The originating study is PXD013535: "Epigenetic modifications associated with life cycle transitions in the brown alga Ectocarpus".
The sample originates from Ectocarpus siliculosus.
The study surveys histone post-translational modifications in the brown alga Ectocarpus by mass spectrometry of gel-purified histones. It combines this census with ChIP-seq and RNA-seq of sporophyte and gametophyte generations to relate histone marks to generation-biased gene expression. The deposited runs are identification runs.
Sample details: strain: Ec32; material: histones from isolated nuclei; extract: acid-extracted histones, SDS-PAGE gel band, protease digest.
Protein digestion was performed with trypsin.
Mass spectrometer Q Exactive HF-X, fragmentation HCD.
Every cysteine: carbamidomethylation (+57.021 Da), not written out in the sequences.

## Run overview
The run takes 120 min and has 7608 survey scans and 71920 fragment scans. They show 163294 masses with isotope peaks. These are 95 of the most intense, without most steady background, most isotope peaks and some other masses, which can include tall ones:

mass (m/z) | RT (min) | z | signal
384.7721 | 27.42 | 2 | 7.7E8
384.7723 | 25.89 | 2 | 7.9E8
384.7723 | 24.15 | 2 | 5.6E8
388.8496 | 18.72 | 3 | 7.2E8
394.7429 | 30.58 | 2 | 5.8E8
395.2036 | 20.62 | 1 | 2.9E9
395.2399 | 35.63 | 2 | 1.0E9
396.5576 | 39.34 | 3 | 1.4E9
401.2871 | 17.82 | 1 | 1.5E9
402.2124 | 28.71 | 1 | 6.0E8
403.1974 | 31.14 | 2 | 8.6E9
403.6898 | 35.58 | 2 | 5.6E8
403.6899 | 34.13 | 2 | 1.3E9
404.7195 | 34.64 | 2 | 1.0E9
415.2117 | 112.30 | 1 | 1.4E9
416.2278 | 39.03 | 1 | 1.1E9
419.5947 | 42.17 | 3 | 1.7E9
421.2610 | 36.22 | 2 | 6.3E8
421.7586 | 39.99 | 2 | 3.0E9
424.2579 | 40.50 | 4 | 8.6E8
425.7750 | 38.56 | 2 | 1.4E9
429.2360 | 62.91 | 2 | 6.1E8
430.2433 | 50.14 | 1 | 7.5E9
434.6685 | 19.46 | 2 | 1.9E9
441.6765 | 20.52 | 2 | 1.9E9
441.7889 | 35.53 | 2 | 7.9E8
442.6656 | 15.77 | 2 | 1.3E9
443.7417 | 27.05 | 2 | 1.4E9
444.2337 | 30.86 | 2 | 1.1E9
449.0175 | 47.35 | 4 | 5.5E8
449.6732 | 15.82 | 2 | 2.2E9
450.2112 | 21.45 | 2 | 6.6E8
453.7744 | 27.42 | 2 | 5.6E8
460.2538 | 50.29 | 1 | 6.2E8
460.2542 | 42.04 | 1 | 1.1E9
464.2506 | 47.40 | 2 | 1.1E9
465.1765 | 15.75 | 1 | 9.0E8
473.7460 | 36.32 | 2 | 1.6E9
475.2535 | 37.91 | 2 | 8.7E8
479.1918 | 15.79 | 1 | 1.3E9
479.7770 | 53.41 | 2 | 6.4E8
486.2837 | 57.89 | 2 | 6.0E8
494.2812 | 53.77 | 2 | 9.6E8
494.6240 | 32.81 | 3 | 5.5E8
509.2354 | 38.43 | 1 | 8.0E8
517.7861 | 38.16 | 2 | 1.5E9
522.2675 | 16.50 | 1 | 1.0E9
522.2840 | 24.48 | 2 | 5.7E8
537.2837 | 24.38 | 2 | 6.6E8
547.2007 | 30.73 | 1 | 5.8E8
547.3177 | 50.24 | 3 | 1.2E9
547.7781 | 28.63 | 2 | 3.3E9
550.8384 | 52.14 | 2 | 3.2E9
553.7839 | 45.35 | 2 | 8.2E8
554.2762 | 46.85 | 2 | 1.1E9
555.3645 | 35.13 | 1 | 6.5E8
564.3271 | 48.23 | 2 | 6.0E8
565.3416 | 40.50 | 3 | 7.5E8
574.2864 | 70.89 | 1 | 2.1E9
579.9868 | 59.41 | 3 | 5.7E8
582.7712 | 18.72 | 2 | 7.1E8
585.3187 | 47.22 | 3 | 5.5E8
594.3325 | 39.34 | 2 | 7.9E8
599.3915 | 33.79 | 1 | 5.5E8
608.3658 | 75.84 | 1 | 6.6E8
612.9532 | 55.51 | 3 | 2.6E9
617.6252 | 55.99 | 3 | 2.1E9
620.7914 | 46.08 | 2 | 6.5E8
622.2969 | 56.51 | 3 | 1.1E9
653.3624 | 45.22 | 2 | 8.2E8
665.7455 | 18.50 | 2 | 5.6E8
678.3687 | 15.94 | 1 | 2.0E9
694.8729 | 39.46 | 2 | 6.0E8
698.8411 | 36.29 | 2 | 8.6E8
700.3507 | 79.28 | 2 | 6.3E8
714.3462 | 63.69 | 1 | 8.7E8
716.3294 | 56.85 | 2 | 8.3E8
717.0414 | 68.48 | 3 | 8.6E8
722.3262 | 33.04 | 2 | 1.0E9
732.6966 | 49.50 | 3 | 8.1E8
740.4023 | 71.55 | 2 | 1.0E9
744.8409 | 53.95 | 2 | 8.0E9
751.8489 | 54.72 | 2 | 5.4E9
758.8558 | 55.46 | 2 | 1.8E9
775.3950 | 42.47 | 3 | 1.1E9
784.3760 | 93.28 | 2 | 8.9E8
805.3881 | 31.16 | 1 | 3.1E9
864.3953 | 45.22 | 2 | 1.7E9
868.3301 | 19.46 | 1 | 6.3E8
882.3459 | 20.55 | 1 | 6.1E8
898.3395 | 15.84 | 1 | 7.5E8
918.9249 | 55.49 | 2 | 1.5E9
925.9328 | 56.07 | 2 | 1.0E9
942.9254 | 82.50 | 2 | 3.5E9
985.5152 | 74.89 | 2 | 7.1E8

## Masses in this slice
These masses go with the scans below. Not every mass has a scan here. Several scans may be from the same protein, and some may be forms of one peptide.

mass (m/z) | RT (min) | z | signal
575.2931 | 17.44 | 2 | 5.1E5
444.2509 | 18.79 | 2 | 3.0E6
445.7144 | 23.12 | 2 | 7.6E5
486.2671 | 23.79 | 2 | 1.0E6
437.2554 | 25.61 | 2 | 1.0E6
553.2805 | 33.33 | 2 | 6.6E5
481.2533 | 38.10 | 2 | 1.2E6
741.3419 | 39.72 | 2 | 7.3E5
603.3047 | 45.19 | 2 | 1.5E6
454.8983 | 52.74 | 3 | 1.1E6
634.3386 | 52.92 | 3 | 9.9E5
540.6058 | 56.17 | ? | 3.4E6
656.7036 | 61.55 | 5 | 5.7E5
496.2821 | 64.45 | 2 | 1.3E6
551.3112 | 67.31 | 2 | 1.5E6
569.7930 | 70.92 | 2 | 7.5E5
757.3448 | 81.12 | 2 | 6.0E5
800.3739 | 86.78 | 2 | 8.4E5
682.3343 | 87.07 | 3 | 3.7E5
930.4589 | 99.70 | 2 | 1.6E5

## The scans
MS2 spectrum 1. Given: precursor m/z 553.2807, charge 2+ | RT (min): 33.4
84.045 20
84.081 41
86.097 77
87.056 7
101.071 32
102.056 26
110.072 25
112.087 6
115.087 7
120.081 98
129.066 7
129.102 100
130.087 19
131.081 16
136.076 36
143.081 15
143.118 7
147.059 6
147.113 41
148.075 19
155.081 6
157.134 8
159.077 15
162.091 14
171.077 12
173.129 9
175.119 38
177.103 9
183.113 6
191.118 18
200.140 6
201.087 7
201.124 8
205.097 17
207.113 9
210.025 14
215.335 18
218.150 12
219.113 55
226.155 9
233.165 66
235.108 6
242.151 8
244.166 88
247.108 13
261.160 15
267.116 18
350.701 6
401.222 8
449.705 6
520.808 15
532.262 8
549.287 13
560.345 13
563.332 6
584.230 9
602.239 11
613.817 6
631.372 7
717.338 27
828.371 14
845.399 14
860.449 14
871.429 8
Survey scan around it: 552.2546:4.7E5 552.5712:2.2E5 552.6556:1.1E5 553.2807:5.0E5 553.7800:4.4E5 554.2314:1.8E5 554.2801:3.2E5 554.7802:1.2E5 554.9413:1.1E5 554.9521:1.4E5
Annotated peaks: y1 at 147.113, y2 at 244.166, y7 at 717.338, y8 at 845.399, b2 at 261.160, y1-H2O at 129.102, y1-NH3 at 130.087, y2-H2O at 226.155, y8-NH3 at 828.371, a2 at 233.165, imm. E-H2O at 84.045, imm. K-NH3 at 84.081, imm. L/I at 86.097, imm. Q at 101.071, imm. E at 102.056, imm. F at 120.081
Best match: FLQGAETDPK (confidence 0.90)

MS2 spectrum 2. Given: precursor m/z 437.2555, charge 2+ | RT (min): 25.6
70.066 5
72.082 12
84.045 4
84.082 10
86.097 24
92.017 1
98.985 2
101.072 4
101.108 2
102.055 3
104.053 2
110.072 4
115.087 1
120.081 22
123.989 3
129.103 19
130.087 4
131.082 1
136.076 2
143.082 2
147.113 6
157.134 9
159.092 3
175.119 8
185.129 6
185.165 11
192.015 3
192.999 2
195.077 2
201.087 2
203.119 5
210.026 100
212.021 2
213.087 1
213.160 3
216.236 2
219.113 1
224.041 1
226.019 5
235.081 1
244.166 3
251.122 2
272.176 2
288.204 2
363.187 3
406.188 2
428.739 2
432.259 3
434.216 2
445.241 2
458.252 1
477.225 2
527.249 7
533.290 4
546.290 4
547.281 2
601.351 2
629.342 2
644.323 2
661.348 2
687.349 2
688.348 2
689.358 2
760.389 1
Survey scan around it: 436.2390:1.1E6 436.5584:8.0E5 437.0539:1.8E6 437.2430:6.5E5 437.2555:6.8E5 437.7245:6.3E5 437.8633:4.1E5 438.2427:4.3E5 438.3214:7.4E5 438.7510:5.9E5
Annotated peaks: y1 at 147.113, y3 at 363.187, y5 at 533.290, y6 at 661.348, b2 at 213.160, y1-H2O at 129.103, y1-NH3 at 130.087, y6-NH3 at 644.323, a2 at 185.165, precursor-NH3^2 at 428.739, imm. V at 72.082, imm. E-H2O at 84.045, imm. K-NH3 at 84.082, imm. L/I at 86.097, imm. Q at 101.072, imm. K at 101.108, imm. E at 102.055
Best match: VLQAVSEK (confidence 0.99)

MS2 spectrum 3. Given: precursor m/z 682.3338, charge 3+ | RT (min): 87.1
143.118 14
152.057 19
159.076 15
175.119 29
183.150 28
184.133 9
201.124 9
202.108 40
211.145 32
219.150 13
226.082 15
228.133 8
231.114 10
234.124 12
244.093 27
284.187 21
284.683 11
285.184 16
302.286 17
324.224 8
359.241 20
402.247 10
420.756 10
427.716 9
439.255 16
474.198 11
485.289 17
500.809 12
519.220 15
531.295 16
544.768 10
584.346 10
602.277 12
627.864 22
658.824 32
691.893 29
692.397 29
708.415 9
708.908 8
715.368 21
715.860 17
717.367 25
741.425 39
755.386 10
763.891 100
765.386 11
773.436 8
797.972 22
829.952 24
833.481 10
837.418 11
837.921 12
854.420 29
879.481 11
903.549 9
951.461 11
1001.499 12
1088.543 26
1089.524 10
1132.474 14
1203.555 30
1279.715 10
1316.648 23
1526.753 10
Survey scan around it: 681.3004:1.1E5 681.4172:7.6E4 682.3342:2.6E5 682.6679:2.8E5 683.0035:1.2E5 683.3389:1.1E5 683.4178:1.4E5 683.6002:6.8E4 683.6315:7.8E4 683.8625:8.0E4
Annotated peaks: y1 at 175.119, y3 at 402.247, y4 at 531.295, y5 at 717.367, y6 at 854.420, y6^2 at 427.716, y7 at 1001.499, y8 at 1088.543, y8^2 at 544.768, y9 at 1203.555, y9^2 at 602.277, y10 at 1316.648, y10^2 at 658.824, y11^2 at 715.368, y12 at 1526.753, y12^2 at 763.891, y13^2 at 837.418, b5 at 519.220, y12-NH3^2 at 755.386, PLLD internal at 439.255, y13^2 isotope at 837.921
Best match: GAENFPLLDSFHWEINR (confidence 0.99)

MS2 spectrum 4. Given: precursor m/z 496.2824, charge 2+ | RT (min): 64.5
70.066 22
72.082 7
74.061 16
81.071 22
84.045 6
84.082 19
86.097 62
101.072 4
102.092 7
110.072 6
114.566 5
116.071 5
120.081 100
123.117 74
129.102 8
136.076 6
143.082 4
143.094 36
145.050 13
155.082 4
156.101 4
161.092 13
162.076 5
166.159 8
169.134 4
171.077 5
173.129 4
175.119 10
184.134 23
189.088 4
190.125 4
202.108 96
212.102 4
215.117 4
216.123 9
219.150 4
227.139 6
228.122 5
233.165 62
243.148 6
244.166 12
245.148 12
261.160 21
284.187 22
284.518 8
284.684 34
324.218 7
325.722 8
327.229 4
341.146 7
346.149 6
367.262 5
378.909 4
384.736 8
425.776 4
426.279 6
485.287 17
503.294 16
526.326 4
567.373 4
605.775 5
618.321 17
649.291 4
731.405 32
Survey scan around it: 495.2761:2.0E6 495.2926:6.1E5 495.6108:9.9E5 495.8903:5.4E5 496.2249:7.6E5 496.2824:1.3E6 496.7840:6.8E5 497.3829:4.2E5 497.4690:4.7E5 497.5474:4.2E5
Annotated peaks: y1 at 175.119, y4 at 503.294, y5 at 618.321, y6 at 731.405, b2 at 261.160, y4-H2O at 485.287, b2-H2O at 243.148, a2 at 233.165, imm. Q-NH3 at 84.045, imm. L/I at 86.097, imm. Q at 101.072, imm. F at 120.081
Best match: FLLDSLQR (confidence 0.95)

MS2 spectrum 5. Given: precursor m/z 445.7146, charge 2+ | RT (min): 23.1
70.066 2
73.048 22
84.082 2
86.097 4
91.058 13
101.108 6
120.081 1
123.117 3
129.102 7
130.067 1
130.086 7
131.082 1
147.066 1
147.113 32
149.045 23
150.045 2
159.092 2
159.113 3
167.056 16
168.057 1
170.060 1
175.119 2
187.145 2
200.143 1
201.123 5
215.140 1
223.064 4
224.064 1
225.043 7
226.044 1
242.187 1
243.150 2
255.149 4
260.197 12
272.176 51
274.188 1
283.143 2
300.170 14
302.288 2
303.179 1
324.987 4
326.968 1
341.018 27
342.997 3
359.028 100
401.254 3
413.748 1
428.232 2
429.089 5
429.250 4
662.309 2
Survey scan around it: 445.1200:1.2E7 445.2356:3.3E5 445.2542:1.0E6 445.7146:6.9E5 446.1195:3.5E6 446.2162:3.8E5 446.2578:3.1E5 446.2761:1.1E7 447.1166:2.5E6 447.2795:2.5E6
Annotated peaks: y1 at 175.119, y2 at 303.179, y5 at 662.309, a2 at 201.123, imm. L/I at 86.097
Best match: DLTEEQR (confidence 0.30)

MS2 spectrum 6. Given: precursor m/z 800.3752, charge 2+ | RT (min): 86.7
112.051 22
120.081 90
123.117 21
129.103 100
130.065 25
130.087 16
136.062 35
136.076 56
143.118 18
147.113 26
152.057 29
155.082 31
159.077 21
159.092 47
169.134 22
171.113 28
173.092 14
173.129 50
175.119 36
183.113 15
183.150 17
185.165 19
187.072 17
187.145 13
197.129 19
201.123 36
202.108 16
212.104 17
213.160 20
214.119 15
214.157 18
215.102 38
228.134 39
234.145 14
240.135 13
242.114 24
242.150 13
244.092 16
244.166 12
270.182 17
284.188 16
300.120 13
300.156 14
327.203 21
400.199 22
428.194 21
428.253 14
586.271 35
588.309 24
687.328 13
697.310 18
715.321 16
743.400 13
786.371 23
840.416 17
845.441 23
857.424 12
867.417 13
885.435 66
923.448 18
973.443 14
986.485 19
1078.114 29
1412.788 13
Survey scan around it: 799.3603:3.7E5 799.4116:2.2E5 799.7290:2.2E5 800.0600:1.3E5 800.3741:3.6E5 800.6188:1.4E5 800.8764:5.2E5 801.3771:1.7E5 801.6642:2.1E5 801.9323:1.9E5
Annotated peaks: no assignments
Best match: no reliable match

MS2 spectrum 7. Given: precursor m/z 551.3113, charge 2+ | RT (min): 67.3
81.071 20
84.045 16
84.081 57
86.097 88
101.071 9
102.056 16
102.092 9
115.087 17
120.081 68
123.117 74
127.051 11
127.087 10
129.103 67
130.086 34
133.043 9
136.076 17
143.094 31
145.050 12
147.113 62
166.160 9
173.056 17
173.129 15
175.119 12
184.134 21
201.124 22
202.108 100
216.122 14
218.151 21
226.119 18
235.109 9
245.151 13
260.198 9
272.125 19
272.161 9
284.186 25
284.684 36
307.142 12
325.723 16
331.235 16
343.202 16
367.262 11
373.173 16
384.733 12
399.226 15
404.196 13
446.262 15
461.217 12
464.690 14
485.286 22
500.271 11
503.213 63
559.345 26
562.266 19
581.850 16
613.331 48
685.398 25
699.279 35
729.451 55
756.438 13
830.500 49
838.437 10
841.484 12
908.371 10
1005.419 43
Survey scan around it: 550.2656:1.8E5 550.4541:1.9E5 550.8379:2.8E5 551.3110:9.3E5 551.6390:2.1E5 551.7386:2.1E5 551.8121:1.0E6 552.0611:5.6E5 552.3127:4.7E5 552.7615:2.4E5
Annotated peaks: y1 at 147.113, y2 at 218.151, y3 at 331.235, y4 at 446.262, y5 at 559.345, y7 at 729.451, y8 at 830.500, b2 at 173.056, b3 at 272.125, b4 at 373.173, y1-H2O at 129.103, y1-NH3 at 130.086, y2-NH3 at 201.124, TGI internal at 272.161, GILD internal at 399.226, imm. K-NH3 at 84.081, imm. L/I at 86.097
Best match: GDVTGILDIAK (confidence 0.99)

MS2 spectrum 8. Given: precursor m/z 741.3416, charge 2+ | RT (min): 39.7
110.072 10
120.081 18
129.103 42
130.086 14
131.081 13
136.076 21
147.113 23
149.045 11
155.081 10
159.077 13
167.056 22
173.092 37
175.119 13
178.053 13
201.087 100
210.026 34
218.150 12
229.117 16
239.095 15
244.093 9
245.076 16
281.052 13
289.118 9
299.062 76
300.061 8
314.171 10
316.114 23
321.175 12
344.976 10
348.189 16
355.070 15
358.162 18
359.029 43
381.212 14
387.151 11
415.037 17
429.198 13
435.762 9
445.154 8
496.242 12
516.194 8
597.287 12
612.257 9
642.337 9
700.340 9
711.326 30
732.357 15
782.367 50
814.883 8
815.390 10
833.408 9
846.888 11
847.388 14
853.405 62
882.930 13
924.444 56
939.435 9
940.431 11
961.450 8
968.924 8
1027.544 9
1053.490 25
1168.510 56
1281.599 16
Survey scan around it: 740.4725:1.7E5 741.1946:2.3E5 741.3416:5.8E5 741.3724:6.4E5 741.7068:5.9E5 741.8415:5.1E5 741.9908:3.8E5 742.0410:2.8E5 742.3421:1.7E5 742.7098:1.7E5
Annotated peaks: y1 at 147.113, y2 at 218.150, y3 at 381.212, y4 at 496.242, y5 at 597.287, y6 at 711.326, y7 at 782.367, y8 at 853.405, y9 at 924.444, y10 at 1053.490, y11 at 1168.510, y12 at 1281.599, b2 at 201.087, b3 at 314.171, b4 at 429.198, y1-H2O at 129.103, y1-NH3 at 130.086, a2 at 173.092, ID internal at 229.117, DE internal at 245.076, DEA internal at 316.114, EID internal at 358.162, DEAA internal at 387.151, imm. Y at 136.076
Best match: AEIDEAAANTDYAK (confidence 0.99)

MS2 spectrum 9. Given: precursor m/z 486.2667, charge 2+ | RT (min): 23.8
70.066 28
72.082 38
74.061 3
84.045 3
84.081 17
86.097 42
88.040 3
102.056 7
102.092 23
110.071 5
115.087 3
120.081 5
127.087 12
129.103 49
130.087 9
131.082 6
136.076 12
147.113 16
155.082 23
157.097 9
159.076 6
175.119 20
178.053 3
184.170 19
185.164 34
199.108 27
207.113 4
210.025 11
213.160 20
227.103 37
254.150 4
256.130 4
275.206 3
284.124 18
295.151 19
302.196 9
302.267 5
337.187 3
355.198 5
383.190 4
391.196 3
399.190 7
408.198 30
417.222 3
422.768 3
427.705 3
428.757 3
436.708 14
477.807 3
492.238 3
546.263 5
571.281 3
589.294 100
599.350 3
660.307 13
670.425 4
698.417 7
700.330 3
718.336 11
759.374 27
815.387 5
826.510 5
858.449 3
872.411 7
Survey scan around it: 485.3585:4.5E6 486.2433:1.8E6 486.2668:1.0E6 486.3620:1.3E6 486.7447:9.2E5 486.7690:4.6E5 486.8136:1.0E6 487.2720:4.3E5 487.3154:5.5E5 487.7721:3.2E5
Annotated peaks: y1 at 175.119, y3 at 417.222, y4 at 546.263, y5 at 660.307, y6 at 759.374, y7 at 858.449, b2 at 213.160, a2 at 185.164, imm. V at 72.082, imm. E-H2O at 84.045, imm. L/I at 86.097, imm. E at 102.056
Best match: IVVNEQNR (confidence 0.99)
Likely also present: VGPEPTTDR, charge 2, m/z 486.24; its peaks: b2 at 157.097, b3 at 254.150, b4 at 383.190, y3 at 391.196, y5 at 589.294, y6 at 718.336, y7 at 815.387, y8 at 872.411

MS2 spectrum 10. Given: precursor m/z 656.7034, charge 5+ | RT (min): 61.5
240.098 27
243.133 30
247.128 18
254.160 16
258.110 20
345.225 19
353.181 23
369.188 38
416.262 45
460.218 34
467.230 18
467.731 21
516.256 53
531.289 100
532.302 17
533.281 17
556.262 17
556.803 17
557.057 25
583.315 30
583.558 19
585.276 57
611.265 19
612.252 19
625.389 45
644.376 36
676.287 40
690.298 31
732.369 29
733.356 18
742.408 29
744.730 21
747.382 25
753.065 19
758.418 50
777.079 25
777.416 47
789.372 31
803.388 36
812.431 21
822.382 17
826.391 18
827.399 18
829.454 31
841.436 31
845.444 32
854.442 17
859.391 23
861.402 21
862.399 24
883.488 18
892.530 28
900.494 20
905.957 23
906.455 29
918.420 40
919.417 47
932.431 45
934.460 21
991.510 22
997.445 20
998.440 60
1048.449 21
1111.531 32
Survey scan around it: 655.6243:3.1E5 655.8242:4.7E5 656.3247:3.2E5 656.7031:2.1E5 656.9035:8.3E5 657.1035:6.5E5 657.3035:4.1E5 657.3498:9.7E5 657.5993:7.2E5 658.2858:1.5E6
Annotated peaks: no assignments
Best match: no peptide assigned

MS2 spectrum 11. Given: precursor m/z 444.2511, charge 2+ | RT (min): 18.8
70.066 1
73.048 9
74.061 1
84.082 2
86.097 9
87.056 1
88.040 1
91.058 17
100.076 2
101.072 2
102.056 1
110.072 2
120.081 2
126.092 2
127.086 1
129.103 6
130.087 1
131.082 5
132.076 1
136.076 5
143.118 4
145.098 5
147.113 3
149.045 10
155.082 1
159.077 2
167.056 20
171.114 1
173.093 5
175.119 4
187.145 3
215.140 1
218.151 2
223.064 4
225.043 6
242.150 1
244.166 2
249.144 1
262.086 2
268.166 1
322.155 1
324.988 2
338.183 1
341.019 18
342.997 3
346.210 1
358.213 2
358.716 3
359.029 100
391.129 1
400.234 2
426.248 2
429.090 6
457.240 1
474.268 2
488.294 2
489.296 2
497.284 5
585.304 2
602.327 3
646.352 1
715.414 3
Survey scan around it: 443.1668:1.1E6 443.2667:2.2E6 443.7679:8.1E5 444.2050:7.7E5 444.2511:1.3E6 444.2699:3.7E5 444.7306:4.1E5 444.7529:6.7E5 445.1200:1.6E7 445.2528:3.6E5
Annotated peaks: y1 at 175.119, y4 at 474.268, y5 at 602.327, y6 at 715.414, y6^2 at 358.213, b2 at 173.093, y4-NH3 at 457.240, y5-NH3 at 585.304, b2-H2O at 155.082, b3-H2O at 268.166, a1 at 74.061, a2 at 145.098, imm. L/I at 86.097, imm. Q at 101.072, imm. E at 102.056
Best match: TALQVAER (confidence 0.60)

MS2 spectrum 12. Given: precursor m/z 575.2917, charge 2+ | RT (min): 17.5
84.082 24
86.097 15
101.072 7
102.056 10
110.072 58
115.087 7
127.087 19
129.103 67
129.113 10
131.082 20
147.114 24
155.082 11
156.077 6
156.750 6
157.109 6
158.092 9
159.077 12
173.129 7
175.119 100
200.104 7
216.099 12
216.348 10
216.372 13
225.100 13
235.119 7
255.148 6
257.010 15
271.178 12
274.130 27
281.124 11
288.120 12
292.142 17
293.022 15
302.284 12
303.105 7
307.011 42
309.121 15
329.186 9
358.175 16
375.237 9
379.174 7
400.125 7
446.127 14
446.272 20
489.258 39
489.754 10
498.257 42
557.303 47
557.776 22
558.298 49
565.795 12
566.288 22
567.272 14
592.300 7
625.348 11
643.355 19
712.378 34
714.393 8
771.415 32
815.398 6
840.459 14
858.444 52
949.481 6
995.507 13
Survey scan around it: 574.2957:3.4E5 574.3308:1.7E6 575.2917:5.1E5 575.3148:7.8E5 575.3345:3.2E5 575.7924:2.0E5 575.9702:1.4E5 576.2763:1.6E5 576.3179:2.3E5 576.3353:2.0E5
Annotated peaks: y1 at 175.119, y7 at 643.355, y8 at 714.393, y9 at 771.415, y10 at 858.444, y11 at 995.507, y11^2 at 498.257, b2 at 155.082, b3 at 292.142, b4 at 379.174, y1-H2O at 157.109, y1-NH3 at 158.092, y2-NH3 at 255.148, y7-H2O at 625.348, b3-H2O at 274.130, a2 at 127.087, precursor-H2O^2 at 566.288, AGA internal at 200.104, SGA internal at 216.099, HS internal at 225.100, PH internal at 235.119, imm. H at 110.072, imm. R at 129.113
Best match: GPHSGAGATAAPR (confidence 0.99)

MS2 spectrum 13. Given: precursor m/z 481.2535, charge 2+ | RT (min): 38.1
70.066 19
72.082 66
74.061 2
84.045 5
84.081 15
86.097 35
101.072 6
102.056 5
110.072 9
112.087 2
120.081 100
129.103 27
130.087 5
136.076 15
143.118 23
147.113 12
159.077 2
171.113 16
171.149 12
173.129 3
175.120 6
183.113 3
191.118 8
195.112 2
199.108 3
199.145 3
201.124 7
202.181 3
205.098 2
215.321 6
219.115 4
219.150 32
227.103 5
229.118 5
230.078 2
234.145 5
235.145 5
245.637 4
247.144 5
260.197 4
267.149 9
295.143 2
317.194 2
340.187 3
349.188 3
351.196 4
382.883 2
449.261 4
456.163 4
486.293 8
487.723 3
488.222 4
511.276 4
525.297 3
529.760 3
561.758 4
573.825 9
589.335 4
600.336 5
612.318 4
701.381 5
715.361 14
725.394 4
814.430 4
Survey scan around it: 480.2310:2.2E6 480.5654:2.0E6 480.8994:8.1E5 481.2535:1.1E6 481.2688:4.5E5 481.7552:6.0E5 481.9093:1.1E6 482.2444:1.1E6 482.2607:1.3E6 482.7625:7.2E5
Annotated peaks: y1 at 147.113, y2 at 260.197, y4 at 486.293, y5 at 600.336, y6 at 715.361, y7 at 814.430, b2 at 247.144, y1-H2O at 129.103, y1-NH3 at 130.087, a2 at 219.150, PE-CO internal at 199.108, PE internal at 227.103, DN internal at 230.078, PEL internal at 340.187, imm. P at 70.066, imm. V at 72.082, imm. E-H2O at 84.045, imm. K-NH3 at 84.081, imm. L/I at 86.097, imm. E at 102.056, imm. F at 120.081
Best match: FVDNPELK (confidence 0.99)

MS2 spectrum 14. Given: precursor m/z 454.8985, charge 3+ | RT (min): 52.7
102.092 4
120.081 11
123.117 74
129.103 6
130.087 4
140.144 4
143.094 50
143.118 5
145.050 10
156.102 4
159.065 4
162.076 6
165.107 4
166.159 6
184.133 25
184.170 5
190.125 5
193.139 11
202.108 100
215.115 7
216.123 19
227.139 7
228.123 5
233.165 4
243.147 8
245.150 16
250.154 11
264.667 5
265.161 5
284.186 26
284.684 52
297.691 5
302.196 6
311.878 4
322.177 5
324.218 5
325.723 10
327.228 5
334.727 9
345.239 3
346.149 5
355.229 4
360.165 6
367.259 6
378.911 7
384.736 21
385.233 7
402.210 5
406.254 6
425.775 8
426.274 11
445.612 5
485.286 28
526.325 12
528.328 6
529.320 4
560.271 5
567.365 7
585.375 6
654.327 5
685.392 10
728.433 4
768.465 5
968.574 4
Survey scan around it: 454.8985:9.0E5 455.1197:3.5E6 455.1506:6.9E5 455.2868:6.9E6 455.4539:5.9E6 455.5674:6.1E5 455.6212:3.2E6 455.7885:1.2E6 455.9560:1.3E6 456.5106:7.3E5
Annotated peaks: y6 at 654.327, b2-H2O at 243.147, a2 at 233.165, imm. F at 120.081
Best match: IFGIDYGHGEVR (confidence 0.60)

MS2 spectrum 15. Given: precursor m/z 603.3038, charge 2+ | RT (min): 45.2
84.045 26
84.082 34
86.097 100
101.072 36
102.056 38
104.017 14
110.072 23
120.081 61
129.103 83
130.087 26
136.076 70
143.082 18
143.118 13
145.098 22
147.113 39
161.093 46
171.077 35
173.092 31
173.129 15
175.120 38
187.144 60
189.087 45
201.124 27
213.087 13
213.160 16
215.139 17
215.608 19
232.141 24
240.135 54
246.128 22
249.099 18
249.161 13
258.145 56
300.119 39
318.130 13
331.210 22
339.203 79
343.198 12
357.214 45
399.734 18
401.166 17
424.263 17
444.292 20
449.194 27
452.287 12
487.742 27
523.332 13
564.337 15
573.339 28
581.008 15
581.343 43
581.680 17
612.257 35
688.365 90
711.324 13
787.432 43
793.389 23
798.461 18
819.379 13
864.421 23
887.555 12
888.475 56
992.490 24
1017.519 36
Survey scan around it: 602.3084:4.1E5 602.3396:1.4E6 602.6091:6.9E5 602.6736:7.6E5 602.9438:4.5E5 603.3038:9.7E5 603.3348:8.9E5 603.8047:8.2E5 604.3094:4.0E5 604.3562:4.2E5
Annotated peaks: y1 at 175.120, y2 at 232.141, y3 at 331.210, y4 at 444.292, y5 at 573.339, y6 at 688.365, y7 at 787.432, y8 at 888.475, y9 at 1017.519, b2 at 189.087, b3 at 318.130, b2-H2O at 171.077, b3-H2O at 300.119, b4-H2O at 401.166, a2 at 161.093, imm. E-H2O at 84.045, imm. L/I at 86.097, imm. E at 102.056
Best match: TSETVDEIVGR (confidence 0.99)

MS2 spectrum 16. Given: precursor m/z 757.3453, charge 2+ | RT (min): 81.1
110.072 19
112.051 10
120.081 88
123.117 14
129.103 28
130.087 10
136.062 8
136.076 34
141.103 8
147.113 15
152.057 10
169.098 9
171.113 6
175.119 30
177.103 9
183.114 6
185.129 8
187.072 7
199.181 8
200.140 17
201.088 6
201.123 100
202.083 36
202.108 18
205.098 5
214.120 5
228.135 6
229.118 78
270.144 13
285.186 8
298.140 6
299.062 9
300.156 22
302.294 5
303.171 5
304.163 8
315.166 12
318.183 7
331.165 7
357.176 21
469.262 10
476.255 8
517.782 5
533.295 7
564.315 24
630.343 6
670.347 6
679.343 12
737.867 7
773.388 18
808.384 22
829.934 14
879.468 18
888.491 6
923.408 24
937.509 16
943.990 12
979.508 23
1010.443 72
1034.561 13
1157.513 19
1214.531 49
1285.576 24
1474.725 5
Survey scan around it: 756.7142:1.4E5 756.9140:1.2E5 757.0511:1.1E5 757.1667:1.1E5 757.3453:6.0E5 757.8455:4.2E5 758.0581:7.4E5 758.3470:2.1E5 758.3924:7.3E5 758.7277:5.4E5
Annotated peaks: y1 at 175.119, y2 at 304.163, y4 at 564.315, y5 at 679.343, y6 at 808.384, y7 at 923.408, y8 at 1010.443, y9 at 1157.513, y10 at 1214.531, y11 at 1285.576, b2 at 229.118, b3 at 300.156, b4 at 357.176, a2 at 201.123, GF-CO internal at 177.103, LA internal at 185.129, GF internal at 205.098, imm. F at 120.081
Best match: DLAGFSDEDFLER (confidence 0.99)
Likely also present: SNIAEVLASALCERQPGLTDK, charge 3, m/z 758.06; its peaks: y1 at 147.113, b2 at 202.083, b3 at 315.166, y5 at 533.295, y6 at 630.343, y13 at 1474.725

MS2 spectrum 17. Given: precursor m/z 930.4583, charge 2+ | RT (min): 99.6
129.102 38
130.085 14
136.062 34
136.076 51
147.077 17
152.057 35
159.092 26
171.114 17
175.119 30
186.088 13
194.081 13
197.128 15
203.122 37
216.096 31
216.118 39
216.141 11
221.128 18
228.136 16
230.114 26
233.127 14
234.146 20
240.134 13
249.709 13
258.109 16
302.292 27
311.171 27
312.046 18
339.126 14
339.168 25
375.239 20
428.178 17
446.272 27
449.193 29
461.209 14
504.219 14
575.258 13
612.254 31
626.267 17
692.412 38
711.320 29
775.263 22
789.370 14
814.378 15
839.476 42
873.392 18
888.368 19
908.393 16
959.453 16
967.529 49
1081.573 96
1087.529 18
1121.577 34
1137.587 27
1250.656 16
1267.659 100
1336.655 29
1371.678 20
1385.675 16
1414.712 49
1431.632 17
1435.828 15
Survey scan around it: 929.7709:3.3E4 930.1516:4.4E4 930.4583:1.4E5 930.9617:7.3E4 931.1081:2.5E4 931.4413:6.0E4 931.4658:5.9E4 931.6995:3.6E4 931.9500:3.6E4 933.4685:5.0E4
Annotated peaks: y1 at 175.119, y3 at 375.239, y4 at 446.272, y6 at 692.412, y7 at 839.476, y8 at 967.529, y9 at 1081.573, y10 at 1267.659, y11 at 1414.712, y10-NH3 at 1250.656, b5-H2O at 428.178, a3 at 216.096, imm. W at 159.092
Best match: ADGTTFWNQFFVASLR (confidence 0.99)

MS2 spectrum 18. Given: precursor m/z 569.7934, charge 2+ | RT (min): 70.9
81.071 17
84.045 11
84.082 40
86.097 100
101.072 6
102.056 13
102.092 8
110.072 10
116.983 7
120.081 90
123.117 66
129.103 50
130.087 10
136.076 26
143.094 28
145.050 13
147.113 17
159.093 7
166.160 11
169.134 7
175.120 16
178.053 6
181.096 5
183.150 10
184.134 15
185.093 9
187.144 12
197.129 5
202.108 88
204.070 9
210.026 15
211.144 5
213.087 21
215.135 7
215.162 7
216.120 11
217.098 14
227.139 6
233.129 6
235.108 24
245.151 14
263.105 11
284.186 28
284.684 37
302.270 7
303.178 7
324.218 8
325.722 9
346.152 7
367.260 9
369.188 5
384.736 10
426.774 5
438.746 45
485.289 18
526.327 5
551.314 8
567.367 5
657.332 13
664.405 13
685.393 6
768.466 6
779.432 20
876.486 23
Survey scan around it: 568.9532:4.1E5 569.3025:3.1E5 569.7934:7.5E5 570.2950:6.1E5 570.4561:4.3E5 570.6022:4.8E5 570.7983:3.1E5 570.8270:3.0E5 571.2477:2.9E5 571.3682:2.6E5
Annotated peaks: y1 at 147.113, y6 at 664.405, y7 at 779.432, y8 at 876.486, y8^2 at 438.746, b2 at 263.105, y1-H2O at 129.103, y1-NH3 at 130.087, a2 at 235.108, imm. K-NH3 at 84.082, imm. L/I at 86.097, imm. F at 120.081
Best match: FDPDISFGIK (confidence 0.99)

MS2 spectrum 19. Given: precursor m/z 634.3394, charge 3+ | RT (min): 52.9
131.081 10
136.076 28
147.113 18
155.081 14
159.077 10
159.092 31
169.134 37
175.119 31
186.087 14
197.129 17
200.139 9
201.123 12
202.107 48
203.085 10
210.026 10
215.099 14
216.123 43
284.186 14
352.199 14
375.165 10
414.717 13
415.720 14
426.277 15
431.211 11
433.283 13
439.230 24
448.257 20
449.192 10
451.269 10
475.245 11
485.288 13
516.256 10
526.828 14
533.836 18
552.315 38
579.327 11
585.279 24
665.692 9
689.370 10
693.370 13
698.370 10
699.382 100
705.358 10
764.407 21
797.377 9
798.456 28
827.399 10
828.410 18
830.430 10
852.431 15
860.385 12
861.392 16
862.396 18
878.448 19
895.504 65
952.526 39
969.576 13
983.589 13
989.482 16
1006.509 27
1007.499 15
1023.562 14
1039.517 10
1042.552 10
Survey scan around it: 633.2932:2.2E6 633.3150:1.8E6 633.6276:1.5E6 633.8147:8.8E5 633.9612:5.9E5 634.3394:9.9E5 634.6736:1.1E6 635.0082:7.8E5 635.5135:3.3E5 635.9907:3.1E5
Annotated peaks: y1 at 175.119, y3 at 439.230, y4 at 552.315, y5 at 699.382, y6 at 798.456, y7 at 895.504, y7^2 at 448.257, y8 at 952.526, y9 at 1023.562, b3 at 352.199, b4 at 451.269, b5 at 579.327, b6 at 693.370, b7 at 764.407, b8 at 878.448, b9^2 at 475.245, b10 at 1006.509, b2-H2O at 197.129, b8-NH3^2 at 431.211, b10-NH3 at 989.482, GP internal at 155.081, NA internal at 186.087, imm. Y at 136.076
Best match: LTHVQNANAGPVFLTYR (confidence 0.99)

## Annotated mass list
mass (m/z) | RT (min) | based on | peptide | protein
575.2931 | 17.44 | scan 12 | GPHSGAGATAAPR | AUR1
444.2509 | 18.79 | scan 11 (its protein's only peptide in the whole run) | TALQVAER (uncertain) | receptor protein-tyrosine kinase (D7G2Y7), if the peptide is right (rests on one peptide)
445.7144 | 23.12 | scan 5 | DLTEEQR (only a guess) | AUR1, if the peptide is right
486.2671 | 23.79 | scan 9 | IVVNEQNR | AUR1
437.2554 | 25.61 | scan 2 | VLQAVSEK | Myosin 29 (D7G6N9)
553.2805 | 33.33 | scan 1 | FLQGAETDPK | AUR1
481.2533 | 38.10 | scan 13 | FVDNPELK | HPB
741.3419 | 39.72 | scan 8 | AEIDEAAANTDYAK | Myosin 29 (D7G6N9)
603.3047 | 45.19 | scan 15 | TSETVDEIVGR | DUF1015 domain-containing protein (D7G0D7)
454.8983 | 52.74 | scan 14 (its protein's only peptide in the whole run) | IFGIDYGHGEVR (uncertain) | GOGAT, if the peptide is right (rests on one peptide)
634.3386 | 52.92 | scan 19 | LTHVQNANAGPVFLTYR | DUF1015 domain-containing protein (D7G0D7)
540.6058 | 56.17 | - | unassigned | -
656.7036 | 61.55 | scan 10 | unassigned | -
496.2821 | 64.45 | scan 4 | FLLDSLQR | AUR1
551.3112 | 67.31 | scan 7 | GDVTGILDIAK | Myosin 29 (D7G6N9)
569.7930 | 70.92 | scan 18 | FDPDISFGIK | Myosin 29 (D7G6N9)
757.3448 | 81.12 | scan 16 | DLAGFSDEDFLER | DUF1015 domain-containing protein (D7G0D7)
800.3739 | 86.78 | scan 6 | unassigned | -
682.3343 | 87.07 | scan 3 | GAENFPLLDSFHWEINR | HPB
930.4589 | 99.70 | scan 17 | ADGTTFWNQFFVASLR | AUR1

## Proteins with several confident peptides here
- Scans 1, 4, 9, 12 and 17: 5 peptides of Aureochrome 1 (AUR1, D7FMH8). These scans cover residues 324-336, 372-379, 486-495, 519-534 and 557-564 of its 621 residues. Scan 5 may belong here too.
- Scans 2, 7, 8 and 18: 4 peptides of Myosin 29 (Esi_0079_0061, D7G6N9). These scans cover residues 688-697, 1137-1150, 1599-1609 and 3060-3067 of its 3170 residues.
- Scans 3 and 13: 2 peptides of Hydroperoxide bicyclase CYP5164A3, mitochondrial (HPB, D8LQS7). These scans cover residues 349-365 and 425-432 of its 510 residues.
- Scans 15, 16 and 19: 3 peptides of DUF1015 domain-containing protein (Esi_0040_0083, D7G0D7). These scans cover residues 137-164 and 266-278 of its 431 residues.